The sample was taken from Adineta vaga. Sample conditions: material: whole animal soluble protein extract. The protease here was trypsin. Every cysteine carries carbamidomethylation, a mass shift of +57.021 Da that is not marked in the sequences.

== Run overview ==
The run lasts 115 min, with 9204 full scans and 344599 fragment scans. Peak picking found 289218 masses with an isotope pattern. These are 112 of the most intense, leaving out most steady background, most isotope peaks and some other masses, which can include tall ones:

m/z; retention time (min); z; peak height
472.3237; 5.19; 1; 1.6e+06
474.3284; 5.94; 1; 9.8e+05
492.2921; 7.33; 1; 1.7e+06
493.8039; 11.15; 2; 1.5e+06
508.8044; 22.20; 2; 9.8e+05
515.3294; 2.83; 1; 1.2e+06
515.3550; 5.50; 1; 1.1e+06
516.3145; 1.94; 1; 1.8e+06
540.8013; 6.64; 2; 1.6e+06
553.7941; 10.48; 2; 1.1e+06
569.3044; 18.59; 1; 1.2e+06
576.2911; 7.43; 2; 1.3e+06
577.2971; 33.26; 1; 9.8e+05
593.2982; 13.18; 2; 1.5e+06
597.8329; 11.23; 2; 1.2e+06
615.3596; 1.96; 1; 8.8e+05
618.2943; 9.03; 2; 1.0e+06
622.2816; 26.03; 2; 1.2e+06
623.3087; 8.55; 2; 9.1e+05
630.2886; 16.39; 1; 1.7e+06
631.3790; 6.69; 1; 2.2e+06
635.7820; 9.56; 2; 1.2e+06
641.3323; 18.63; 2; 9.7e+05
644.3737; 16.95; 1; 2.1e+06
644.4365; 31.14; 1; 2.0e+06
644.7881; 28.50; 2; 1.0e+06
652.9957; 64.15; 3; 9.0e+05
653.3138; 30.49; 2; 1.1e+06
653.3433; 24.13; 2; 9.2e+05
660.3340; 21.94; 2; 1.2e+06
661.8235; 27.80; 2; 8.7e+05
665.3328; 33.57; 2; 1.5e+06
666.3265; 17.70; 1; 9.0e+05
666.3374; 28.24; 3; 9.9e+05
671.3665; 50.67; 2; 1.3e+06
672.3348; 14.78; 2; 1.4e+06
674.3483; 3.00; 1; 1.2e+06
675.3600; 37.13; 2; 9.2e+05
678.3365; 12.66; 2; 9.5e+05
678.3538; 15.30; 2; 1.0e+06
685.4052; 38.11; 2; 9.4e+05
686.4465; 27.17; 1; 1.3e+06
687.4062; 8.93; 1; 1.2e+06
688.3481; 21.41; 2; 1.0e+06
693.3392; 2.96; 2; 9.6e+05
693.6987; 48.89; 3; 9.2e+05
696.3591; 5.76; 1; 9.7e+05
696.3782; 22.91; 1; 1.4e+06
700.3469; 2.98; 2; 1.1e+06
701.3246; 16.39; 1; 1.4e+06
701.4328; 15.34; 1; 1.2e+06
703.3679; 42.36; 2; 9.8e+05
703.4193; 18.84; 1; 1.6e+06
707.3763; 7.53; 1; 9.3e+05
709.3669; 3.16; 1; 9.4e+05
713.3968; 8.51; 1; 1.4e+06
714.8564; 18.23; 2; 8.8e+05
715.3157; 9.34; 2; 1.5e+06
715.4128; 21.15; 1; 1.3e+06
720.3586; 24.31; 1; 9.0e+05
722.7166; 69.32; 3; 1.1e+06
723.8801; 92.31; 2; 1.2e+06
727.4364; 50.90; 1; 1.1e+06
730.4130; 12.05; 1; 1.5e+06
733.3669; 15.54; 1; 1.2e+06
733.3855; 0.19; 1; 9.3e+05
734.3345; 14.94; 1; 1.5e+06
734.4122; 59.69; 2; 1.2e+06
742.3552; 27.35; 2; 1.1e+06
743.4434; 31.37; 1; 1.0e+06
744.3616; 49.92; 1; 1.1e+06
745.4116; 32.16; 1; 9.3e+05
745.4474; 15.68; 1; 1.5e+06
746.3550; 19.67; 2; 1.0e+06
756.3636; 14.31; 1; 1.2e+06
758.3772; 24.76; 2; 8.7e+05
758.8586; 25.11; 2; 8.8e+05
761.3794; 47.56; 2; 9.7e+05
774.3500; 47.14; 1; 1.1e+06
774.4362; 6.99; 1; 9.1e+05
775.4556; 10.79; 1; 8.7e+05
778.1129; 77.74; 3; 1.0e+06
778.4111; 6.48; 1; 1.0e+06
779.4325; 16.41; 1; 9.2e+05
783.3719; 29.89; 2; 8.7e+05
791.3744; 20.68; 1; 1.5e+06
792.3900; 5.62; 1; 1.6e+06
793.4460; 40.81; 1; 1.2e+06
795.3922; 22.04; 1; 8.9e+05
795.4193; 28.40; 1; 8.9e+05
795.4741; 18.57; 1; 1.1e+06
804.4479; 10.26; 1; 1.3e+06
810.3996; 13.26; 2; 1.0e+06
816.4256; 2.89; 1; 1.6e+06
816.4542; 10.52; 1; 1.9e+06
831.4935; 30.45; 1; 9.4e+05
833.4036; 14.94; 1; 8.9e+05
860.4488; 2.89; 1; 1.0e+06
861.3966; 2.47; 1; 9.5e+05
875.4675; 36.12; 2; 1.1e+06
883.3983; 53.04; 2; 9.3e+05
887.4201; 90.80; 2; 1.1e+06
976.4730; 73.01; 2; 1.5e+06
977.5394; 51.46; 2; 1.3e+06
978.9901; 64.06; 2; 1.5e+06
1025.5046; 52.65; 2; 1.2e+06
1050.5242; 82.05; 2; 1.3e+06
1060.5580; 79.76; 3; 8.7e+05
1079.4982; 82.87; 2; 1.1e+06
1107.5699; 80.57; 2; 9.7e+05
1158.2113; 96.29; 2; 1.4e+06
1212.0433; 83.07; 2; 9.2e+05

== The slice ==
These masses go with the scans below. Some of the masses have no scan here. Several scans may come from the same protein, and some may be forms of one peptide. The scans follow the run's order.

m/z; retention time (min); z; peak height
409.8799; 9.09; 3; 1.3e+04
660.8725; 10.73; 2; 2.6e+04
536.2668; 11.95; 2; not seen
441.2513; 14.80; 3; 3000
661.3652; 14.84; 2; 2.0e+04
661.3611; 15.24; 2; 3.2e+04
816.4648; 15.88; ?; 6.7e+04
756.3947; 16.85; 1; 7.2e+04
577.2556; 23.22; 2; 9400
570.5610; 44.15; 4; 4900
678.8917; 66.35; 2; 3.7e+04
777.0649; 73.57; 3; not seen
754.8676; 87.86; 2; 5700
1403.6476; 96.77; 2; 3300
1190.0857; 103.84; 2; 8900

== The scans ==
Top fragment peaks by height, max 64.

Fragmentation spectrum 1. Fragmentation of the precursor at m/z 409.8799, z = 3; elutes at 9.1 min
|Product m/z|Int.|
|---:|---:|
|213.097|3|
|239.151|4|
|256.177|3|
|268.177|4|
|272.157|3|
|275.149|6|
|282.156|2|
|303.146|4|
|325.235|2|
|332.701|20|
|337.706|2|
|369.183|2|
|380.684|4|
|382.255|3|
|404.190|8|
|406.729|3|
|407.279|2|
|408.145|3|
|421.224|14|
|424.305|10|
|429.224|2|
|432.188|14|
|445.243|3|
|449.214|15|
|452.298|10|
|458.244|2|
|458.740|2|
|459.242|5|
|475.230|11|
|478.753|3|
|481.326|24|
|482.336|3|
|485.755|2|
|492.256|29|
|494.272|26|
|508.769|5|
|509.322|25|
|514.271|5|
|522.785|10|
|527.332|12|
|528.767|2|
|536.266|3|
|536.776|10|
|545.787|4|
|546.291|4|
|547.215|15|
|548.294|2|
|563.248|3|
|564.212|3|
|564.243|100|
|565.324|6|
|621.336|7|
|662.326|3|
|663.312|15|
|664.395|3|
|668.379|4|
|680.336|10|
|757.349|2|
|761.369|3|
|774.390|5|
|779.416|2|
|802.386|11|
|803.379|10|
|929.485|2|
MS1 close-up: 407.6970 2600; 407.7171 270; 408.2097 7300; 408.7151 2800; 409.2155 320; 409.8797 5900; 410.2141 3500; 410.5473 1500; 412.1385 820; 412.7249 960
First choice: RYEDVRPVGH [almost certain]
Ions assigned: 213.097 y2, 565.324 y5, 664.395 y6, 332.701 y6^2+, 779.416 y7, 536.266 y9^2+, 449.214 b3, 564.243 b4, 663.312 b5, 458.740 b7^2+, 536.776 b9^2+, 548.294 y5-NH3, 303.146 b2-NH3, 432.188 b3-NH3, 547.215 b4-NH3, 802.386 b6-NH3, 421.224 a3, 256.177 internal-VR, 408.145 internal-YED, 452.298 internal-VRPV

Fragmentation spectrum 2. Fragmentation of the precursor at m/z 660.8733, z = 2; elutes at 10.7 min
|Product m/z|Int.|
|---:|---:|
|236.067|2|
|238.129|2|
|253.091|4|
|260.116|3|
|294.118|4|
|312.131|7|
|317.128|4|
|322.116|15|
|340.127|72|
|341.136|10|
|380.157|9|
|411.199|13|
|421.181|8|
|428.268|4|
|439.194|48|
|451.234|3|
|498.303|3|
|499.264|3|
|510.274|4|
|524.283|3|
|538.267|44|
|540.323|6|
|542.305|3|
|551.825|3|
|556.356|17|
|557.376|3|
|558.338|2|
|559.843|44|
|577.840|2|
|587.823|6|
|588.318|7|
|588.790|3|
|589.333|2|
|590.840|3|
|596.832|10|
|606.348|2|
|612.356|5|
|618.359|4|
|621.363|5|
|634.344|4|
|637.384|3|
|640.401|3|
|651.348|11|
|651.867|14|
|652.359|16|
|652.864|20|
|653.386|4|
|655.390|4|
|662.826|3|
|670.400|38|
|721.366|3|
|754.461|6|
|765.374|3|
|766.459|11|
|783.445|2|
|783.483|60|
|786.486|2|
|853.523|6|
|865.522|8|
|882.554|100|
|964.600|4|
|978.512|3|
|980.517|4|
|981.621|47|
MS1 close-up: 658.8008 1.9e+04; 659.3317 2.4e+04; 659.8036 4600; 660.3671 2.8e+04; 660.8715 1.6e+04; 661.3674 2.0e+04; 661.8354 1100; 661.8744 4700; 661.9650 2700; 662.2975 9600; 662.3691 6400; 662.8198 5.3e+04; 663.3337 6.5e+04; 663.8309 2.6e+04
First choice: SDHVVLNGRPVK [almost certain]
Ions assigned: 556.356 y5, 670.400 y6, 783.483 y7, 882.554 y8, 981.621 y9, 559.843 y10^2+, 340.127 b3, 439.194 b4, 538.267 b5, 651.348 b6, 978.512 b9, 587.823 b11^2+, 766.459 y7-NH3, 865.522 y8-NH3, 964.600 y9-NH3, 322.116 b3-H2O, 421.181 b4-H2O, 312.131 a3, 411.199 a4, 651.867 prec-H2O^2+, 652.359 prec-NH3^2+, 253.091 internal-DH, 451.234 internal-DHVV, 652.864 prec-NH3^2+ M+1

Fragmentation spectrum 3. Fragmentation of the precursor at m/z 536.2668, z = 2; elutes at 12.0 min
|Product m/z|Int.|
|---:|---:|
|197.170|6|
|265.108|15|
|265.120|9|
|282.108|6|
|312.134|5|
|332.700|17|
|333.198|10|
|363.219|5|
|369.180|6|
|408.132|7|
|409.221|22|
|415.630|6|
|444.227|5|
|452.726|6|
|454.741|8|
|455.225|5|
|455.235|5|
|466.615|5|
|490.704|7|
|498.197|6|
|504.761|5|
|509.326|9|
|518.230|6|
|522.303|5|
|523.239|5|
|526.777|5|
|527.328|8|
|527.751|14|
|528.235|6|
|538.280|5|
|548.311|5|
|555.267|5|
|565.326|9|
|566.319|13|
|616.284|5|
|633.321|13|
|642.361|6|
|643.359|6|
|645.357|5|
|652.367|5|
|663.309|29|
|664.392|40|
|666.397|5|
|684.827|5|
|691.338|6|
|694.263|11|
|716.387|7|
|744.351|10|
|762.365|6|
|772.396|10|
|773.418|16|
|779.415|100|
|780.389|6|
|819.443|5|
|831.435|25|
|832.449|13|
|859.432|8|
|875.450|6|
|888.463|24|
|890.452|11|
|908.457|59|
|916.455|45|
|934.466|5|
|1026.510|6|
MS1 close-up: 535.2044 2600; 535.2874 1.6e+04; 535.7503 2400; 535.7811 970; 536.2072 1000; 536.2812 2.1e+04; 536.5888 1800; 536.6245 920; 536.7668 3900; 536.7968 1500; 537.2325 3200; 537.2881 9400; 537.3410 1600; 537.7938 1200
Relative to scan 1, the neutral mass is about 156.10 Da lighter. Shared peaks include that scan's y5, y6, y6^2+ and y7.
First choice: YEDVRPVGH [almost certain]
Ions assigned: 409.221 y4, 565.326 y5, 664.392 y6, 332.700 y6^2+, 779.415 y7, 908.457 y8, 454.741 y8^2+, 663.309 b5, 859.432 b7, 916.455 b8, 890.452 y8-H2O, 265.120 a2, 831.435 a7, 888.463 a8, 527.751 prec-NH3^2+

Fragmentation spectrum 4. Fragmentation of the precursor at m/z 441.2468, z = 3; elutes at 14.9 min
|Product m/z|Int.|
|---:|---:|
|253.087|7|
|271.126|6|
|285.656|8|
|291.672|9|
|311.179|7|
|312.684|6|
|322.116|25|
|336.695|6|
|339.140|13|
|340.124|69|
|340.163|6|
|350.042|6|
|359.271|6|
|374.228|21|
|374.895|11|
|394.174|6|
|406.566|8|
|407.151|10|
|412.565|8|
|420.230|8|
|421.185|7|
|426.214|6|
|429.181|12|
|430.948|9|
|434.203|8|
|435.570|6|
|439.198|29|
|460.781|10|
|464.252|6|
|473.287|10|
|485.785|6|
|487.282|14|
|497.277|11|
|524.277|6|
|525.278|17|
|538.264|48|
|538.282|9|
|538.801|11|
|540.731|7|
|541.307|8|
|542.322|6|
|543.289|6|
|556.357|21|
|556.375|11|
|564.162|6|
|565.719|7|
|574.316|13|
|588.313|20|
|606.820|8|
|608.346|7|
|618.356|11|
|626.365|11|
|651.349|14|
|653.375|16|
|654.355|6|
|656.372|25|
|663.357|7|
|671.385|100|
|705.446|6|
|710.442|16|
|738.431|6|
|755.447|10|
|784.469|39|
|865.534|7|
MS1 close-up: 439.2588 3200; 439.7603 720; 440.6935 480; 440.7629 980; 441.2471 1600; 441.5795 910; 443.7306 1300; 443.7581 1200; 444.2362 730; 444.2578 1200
Relative to scan 2, the neutral mass is about 0.99 Da heavier. Shared peaks include scan 2's b3, b4, b5, b6 and y5. Moved by the same mass, divided by the ion's charge: scan 2's b11^2+ to 588.313, y6 to 671.385, y7 to 784.469.
First choice: SDHVVLN(deam)GRPVK [almost certain]
Ions assigned: 556.357 y5, 671.385 y6, 784.469 y7, 340.124 b3, 439.198 b4, 538.264 b5, 651.349 b6, 588.313 b11^2+, 654.355 y6-NH3, 322.116 b3-H2O, 421.185 b4-H2O, 435.570 prec-NH3^3+

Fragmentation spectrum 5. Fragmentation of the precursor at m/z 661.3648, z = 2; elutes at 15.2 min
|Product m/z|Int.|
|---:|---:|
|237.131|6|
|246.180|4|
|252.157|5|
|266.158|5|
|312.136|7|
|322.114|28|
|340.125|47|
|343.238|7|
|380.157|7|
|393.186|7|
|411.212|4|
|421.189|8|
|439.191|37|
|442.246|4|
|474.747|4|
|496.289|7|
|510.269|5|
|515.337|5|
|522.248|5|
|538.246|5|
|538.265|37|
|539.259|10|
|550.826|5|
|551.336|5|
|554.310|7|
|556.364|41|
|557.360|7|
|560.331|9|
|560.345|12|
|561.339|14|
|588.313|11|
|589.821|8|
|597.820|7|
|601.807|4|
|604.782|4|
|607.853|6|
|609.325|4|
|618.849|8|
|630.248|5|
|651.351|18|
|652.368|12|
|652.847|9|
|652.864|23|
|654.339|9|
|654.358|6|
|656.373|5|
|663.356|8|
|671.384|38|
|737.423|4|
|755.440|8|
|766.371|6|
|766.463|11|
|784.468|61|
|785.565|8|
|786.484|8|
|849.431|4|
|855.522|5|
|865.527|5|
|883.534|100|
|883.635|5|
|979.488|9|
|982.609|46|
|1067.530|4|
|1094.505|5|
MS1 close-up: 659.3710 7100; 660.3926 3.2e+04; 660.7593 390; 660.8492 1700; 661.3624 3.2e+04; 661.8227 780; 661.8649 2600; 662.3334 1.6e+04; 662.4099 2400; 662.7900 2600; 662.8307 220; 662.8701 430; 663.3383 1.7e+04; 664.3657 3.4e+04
The same neutral mass as scan 4, at another charge and at about the same time. Recurring here: scan 4's b3, b4, b5, b6, b11^2+, y5, y6 and y7.
First choice: SDHVVLN(deam)GRPVK [almost certain]
Ions assigned: 246.180 y2, 343.238 y3, 556.364 y5, 671.384 y6, 784.468 y7, 883.534 y8, 982.609 y9, 560.331 y10^2+, 340.125 b3, 439.191 b4, 538.265 b5, 651.351 b6, 766.371 b7, 979.488 b9, 588.313 b11^2+, 654.358 y6-NH3, 609.325 y11-NH3^2+, 322.114 b3-H2O, 421.189 b4-H2O, 312.136 a3, 510.269 a5, 652.368 prec-H2O^2+, 652.847 prec-NH3^2+

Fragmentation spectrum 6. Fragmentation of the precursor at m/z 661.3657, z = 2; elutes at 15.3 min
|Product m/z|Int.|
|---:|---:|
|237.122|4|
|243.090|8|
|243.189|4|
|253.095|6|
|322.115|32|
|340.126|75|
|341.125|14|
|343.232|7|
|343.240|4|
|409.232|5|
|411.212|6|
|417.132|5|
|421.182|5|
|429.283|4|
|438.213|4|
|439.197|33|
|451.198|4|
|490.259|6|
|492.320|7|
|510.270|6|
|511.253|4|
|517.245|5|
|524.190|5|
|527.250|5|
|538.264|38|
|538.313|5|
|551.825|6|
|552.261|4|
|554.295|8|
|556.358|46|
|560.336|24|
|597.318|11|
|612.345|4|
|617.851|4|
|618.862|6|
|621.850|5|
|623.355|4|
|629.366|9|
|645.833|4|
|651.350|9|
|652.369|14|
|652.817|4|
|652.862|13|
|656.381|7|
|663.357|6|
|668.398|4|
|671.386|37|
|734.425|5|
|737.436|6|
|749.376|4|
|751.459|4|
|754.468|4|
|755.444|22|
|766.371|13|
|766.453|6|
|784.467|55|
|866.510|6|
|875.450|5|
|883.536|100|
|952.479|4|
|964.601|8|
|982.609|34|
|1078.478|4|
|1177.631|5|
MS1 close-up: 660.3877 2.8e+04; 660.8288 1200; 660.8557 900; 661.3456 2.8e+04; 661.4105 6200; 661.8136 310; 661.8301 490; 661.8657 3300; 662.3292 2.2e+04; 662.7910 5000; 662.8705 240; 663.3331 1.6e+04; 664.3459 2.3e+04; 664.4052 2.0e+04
Same neutral mass as scan 4, in a different charge state and at about the same time. Recurring here: that scan's b3, b4, b5, b6, y5, y6 and y7.
First choice: SDHVVLN(deam)GRPVK [almost certain]
Ions assigned: 343.232 y3, 556.358 y5, 671.386 y6, 784.467 y7, 883.536 y8, 982.609 y9, 560.336 y10^2+, 617.851 y11^2+, 340.126 b3, 439.197 b4, 538.264 b5, 651.350 b6, 766.371 b7, 490.259 b9^2+, 866.510 y8-NH3, 551.825 y10-NH3^2+, 322.115 b3-H2O, 421.182 b4-H2O, 510.270 a5, 623.355 a6, 652.369 prec-H2O^2+, 652.862 prec-NH3^2+, 253.095 internal-DH

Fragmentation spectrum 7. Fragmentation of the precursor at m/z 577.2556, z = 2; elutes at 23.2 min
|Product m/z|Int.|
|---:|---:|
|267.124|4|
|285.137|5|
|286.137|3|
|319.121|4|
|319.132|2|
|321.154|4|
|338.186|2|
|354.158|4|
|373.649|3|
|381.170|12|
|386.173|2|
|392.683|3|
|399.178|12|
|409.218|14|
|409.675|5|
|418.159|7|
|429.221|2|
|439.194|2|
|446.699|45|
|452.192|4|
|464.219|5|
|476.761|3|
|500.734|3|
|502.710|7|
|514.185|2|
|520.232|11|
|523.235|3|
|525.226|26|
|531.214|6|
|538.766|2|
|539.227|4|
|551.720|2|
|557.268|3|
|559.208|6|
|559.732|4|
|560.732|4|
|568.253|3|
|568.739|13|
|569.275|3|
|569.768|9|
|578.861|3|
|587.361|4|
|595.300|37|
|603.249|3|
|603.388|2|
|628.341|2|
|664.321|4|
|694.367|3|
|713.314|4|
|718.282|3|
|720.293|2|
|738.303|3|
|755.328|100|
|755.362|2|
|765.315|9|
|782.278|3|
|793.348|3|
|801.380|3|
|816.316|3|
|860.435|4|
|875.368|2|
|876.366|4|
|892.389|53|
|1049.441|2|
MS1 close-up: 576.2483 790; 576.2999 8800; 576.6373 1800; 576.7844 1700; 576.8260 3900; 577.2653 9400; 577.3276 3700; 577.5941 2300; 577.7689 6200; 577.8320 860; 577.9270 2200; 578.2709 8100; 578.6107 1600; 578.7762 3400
First choice: NFHCWAYR [almost certain]
Ions assigned: 338.186 y2, 409.218 y3, 595.300 y4, 755.328 y5, 892.389 y6, 446.699 y6^2+, 520.232 y7^2+, 399.178 b3, 559.208 b4, 816.316 b6, 321.154 y2-NH3, 738.303 y5-NH3, 875.368 y6-NH3, 381.170 b3-H2O, 531.214 a4, 568.253 prec-H2O^2+, 568.739 prec-NH3^2+, 285.137 internal-FH

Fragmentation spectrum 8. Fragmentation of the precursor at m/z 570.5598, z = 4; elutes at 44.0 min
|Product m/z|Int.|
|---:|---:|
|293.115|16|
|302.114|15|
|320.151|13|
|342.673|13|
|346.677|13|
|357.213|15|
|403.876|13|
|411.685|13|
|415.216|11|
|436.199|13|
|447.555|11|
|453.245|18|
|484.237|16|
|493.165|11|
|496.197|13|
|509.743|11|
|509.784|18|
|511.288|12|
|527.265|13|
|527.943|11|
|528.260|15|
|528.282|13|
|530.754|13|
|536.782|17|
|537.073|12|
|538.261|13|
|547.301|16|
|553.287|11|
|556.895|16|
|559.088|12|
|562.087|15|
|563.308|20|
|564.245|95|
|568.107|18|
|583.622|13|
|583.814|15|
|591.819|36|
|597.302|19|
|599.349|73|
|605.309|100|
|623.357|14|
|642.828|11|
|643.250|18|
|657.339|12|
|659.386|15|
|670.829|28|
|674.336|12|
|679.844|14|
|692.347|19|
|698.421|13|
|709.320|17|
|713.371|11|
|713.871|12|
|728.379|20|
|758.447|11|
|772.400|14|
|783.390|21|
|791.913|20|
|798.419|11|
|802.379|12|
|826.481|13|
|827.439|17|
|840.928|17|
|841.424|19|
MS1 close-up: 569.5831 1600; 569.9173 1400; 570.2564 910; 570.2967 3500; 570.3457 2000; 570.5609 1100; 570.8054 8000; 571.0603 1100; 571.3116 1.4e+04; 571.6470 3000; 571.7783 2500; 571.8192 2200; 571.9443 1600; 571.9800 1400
First choice: RYEDVRPVGHMIQVPNIQK [highly likely]
Ions assigned: 599.349 y5, 698.421 y6, 826.481 y7, 564.245 b4, 536.782 b9^2+, 605.309 b10^2+, 403.876 b10^3+, 670.829 b11^2+, 447.555 b11^3+, 527.943 b13^3+, 840.928 b14^2+, 802.379 b6-NH3, 528.260 b9-NH3^2+, 453.245 internal-PNIQ, 528.282 b13^3+ M+1, 841.424 b14^2+ M+1

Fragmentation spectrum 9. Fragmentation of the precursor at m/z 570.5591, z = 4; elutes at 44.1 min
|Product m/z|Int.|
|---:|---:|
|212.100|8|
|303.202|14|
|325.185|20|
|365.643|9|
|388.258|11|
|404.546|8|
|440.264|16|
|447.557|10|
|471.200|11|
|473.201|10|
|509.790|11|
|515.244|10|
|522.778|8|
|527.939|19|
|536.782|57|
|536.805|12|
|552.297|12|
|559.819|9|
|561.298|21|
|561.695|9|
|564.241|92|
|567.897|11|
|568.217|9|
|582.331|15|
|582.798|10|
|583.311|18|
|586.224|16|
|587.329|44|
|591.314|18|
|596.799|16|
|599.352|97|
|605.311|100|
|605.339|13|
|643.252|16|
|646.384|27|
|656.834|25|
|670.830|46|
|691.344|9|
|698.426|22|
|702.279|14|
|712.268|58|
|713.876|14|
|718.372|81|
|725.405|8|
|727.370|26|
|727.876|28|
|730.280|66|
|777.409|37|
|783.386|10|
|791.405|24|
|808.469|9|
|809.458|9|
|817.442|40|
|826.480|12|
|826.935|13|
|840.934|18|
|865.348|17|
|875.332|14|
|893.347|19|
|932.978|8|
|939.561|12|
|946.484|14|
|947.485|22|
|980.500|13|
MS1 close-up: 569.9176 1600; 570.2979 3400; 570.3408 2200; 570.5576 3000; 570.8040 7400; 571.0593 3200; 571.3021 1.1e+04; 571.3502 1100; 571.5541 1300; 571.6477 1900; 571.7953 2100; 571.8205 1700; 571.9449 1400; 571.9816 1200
Same precursor as scan 8 and at about the same time. The peaks in common include scan 8's b10^2+, b11^2+, b11^3+, b13^3+, b14^2+, y5, y6 and y7.
First choice: RYEDVRPVGHMIQVPNIQK [highly likely]
Ions assigned: 388.258 y3, 599.352 y5, 698.426 y6, 826.480 y7, 939.561 y8, 564.241 b4, 536.782 b9^2+, 605.311 b10^2+, 670.830 b11^2+, 447.557 b11^3+, 727.370 b12^2+, 791.405 b13^2+, 527.939 b13^3+, 840.934 b14^2+, 946.484 b16^2+, 582.331 y5-NH3, 809.458 y7-NH3, 596.799 b10-NH3^2+, 718.372 b12-H2O^2+, 727.876 b12^2+ M+1

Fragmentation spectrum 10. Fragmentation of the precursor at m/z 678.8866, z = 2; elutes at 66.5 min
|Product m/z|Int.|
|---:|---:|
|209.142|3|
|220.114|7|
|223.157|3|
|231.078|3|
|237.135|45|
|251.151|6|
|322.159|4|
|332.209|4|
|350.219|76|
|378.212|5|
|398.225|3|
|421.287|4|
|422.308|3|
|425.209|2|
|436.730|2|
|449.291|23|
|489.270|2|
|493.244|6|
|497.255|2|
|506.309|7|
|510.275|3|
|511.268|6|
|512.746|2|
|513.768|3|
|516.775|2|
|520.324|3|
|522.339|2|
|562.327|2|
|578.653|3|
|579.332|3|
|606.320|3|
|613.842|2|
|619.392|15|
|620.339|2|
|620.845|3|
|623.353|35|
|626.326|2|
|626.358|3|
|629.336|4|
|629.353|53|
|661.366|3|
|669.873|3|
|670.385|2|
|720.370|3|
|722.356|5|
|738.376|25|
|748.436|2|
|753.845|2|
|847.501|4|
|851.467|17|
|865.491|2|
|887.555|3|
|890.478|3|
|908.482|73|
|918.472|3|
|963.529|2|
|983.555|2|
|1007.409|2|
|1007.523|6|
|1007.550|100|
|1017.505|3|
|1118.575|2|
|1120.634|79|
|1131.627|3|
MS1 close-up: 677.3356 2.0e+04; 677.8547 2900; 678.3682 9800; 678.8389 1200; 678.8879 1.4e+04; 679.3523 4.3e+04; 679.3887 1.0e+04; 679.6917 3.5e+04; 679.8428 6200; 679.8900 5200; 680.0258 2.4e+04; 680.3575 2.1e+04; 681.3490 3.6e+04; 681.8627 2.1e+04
First choice: VHLVGIDIFTSR [almost certain]
Ions assigned: 510.275 y4, 623.353 y5, 738.376 y6, 851.467 y7, 908.482 y8, 1007.550 y9, 1120.634 y10, 629.353 y11^2+, 237.135 b2, 350.219 b3, 449.291 b4, 506.309 b5, 619.392 b6, 847.501 b8, 493.244 y4-NH3, 606.320 y5-NH3, 720.370 y6-H2O, 890.478 y8-H2O, 620.339 y11-H2O^2+, 620.845 y11-NH3^2+, 332.209 b3-H2O, 209.142 a2, 669.873 prec-H2O^2+, 223.157 internal-HL-CO, 251.151 internal-HL, 489.270 internal-IDIF

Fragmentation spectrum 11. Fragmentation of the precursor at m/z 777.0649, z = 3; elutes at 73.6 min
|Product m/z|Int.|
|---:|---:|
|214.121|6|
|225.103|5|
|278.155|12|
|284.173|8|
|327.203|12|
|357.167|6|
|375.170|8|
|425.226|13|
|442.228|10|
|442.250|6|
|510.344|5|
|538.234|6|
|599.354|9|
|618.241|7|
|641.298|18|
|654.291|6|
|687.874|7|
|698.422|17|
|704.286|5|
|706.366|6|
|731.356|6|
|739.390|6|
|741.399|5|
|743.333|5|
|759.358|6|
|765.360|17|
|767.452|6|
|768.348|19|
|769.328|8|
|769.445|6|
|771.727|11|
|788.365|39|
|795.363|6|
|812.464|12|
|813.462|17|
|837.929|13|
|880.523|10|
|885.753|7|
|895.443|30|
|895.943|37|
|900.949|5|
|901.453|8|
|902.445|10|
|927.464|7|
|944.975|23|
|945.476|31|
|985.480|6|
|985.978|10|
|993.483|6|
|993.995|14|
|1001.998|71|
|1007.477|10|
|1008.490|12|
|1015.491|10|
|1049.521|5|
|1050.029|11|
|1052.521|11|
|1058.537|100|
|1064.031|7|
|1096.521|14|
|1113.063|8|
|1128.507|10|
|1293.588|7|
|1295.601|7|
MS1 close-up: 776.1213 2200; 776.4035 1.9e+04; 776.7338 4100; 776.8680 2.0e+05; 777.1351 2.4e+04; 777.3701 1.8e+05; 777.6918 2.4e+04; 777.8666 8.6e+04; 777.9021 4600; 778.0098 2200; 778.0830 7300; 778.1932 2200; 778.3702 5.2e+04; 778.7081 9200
First choice: NVLNVDANDHDELLEQLLHK [almost certain]
Ions assigned: 284.173 y2, 510.344 y4, 767.452 y6, 880.523 y7, 687.874 y11^2+, 837.929 y14^2+, 895.443 y15^2+, 944.975 y16^2+, 1001.998 y17^2+, 1058.537 y18^2+, 214.121 b2, 327.203 b3, 993.483 y17-NH3^2+, 1049.521 y18-H2O^2+, 1050.029 y18-NH3^2+, 442.228 internal-LNVD, 895.943 y15^2+ M+1, 945.476 y16^2+ M+1
Apparently also in the isolation window: KMDYNLFSEFMK (2+), giving 278.155 y2, 375.170 b3, 425.226 y3, 538.234 b4, 641.298 y5, 765.360 b6, 788.365 y6, 901.453 y7, 1015.491 y8, 1128.507 b9, 1293.588 y10

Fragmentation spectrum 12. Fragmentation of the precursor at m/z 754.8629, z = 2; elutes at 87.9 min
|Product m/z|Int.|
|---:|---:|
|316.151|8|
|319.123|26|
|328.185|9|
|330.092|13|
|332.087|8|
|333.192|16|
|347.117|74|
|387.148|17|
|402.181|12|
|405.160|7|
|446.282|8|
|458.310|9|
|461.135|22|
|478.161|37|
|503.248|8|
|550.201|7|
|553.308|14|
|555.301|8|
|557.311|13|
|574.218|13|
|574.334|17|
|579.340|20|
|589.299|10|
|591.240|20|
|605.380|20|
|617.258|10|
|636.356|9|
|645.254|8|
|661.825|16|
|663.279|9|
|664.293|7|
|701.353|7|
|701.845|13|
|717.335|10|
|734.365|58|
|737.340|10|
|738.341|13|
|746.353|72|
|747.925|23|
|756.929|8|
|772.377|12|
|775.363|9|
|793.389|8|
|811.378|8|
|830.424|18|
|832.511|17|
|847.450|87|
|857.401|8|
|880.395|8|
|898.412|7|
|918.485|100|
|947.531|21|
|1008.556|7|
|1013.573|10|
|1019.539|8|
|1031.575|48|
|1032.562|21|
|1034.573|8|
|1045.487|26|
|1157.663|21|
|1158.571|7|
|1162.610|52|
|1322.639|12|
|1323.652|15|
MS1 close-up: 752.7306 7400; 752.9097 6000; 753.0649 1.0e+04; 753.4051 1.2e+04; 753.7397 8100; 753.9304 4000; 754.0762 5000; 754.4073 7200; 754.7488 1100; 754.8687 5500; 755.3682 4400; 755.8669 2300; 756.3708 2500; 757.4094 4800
First choice: WCMLALCQLWK [almost certain]
Ions assigned: 333.192 y2, 574.334 y4, 734.365 y5, 847.450 y6, 918.485 y7, 1031.575 y8, 1162.610 y9, 1322.639 y10, 661.825 y10^2+, 347.117 b2, 478.161 b3, 591.240 b4, 775.363 b6, 557.311 y4-NH3, 717.335 y5-NH3, 830.424 y6-NH3, 319.123 a2, 746.353 prec-NH3^2+, 402.181 internal-LCQ, 405.160 internal-CML, 1323.652 y10 M+1

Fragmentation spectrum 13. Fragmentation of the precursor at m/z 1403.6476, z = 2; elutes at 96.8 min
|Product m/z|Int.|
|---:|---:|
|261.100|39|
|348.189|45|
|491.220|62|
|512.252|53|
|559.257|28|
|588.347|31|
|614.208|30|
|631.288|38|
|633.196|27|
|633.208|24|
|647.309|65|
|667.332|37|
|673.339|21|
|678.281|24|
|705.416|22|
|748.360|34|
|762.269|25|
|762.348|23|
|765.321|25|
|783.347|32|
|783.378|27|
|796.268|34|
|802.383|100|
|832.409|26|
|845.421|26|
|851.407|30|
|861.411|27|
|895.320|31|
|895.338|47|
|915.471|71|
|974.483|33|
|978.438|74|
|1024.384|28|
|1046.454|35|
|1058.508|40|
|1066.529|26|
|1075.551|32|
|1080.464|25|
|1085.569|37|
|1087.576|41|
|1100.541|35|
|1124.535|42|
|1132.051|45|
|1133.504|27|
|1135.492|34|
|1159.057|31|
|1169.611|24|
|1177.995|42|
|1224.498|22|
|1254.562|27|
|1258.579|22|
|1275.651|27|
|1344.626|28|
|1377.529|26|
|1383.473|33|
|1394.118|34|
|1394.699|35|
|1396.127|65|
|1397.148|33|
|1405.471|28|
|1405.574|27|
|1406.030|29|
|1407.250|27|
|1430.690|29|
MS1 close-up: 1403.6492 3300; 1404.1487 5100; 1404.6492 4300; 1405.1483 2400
First choice: none found

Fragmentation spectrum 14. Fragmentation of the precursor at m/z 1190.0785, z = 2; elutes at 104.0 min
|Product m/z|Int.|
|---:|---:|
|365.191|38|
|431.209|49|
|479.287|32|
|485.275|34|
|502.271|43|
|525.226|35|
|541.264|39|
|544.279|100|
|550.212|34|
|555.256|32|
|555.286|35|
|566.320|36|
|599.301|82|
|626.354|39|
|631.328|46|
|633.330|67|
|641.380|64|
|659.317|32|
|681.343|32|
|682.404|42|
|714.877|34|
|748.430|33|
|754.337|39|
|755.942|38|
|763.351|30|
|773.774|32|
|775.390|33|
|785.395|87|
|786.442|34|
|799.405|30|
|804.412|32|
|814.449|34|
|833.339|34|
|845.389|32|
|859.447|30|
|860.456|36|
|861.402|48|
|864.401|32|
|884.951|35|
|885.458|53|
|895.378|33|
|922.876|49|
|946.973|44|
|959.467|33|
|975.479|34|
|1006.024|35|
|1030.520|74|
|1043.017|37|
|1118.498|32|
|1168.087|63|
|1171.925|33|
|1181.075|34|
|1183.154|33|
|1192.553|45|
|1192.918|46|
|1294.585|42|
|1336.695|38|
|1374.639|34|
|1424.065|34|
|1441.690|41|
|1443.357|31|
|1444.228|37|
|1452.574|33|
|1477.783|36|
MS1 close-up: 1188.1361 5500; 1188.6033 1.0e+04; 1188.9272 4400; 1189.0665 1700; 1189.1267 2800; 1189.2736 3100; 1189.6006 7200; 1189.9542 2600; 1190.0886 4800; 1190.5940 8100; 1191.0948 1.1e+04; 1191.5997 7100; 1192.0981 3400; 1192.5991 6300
First choice: no reliable match

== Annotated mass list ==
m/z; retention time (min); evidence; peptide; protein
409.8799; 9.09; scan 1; RYEDVRPVGH; Eukaryotic translation initiation factor 5A (A0A816ELE8)
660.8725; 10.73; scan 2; SDHVVLNGRPVK; a variant or close relative of Eukaryotic translation initiation factor 5A (A0A816ELE8)
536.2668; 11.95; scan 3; YEDVRPVGH; Eukaryotic translation initiation factor 5A (A0A816ELE8)
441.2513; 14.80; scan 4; SDHVVLN(deam)GRPVK; a variant or close relative of Eukaryotic translation initiation factor 5A (A0A816ELE8)
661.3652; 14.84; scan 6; SDHVVLN(deam)GRPVK; a variant or close relative of Eukaryotic translation initiation factor 5A (A0A816ELE8)
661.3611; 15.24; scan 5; SDHVVLN(deam)GRPVK; a variant or close relative of Eukaryotic translation initiation factor 5A (A0A816ELE8)
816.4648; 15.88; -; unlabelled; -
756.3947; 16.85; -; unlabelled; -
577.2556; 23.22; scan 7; NFHCWAYR; Geranylgeranyl transferase type-2 subunit alpha (A0A814QER4)
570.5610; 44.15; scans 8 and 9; RYEDVRPVGHMIQVPNIQK; Eukaryotic translation initiation factor 5A (A0A816ELE8)
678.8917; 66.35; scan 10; VHLVGIDIFTSR; Eukaryotic translation initiation factor 5A (A0A816ELE8)
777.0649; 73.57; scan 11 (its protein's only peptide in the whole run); NVLNVDANDHDELLEQLLHK; GRIP domain-containing protein (A0A814LFQ9) (rests on one peptide)
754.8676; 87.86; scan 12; WCMLALCQLWK; Geranylgeranyl transferase type-2 subunit alpha (A0A814QER4)
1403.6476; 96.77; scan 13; unlabelled; -
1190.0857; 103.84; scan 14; unlabelled; -

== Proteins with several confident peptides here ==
- Scans 1, 2, 3, 4, 5, 6, 8, 9 and 10: 5 peptides of Eukaryotic translation initiation factor 5A (BJG266_LOCUS44445, A0A816ELE8, Adineta steineri) or of its close relatives.
- Scans 7 and 12: 2 peptides of Geranylgeranyl transferase type-2 subunit alpha (EDS130_LOCUS21340, A0A814QER4, Adineta ricciae). These scans cover residues 143-150 and 271-281 of its 313 residues.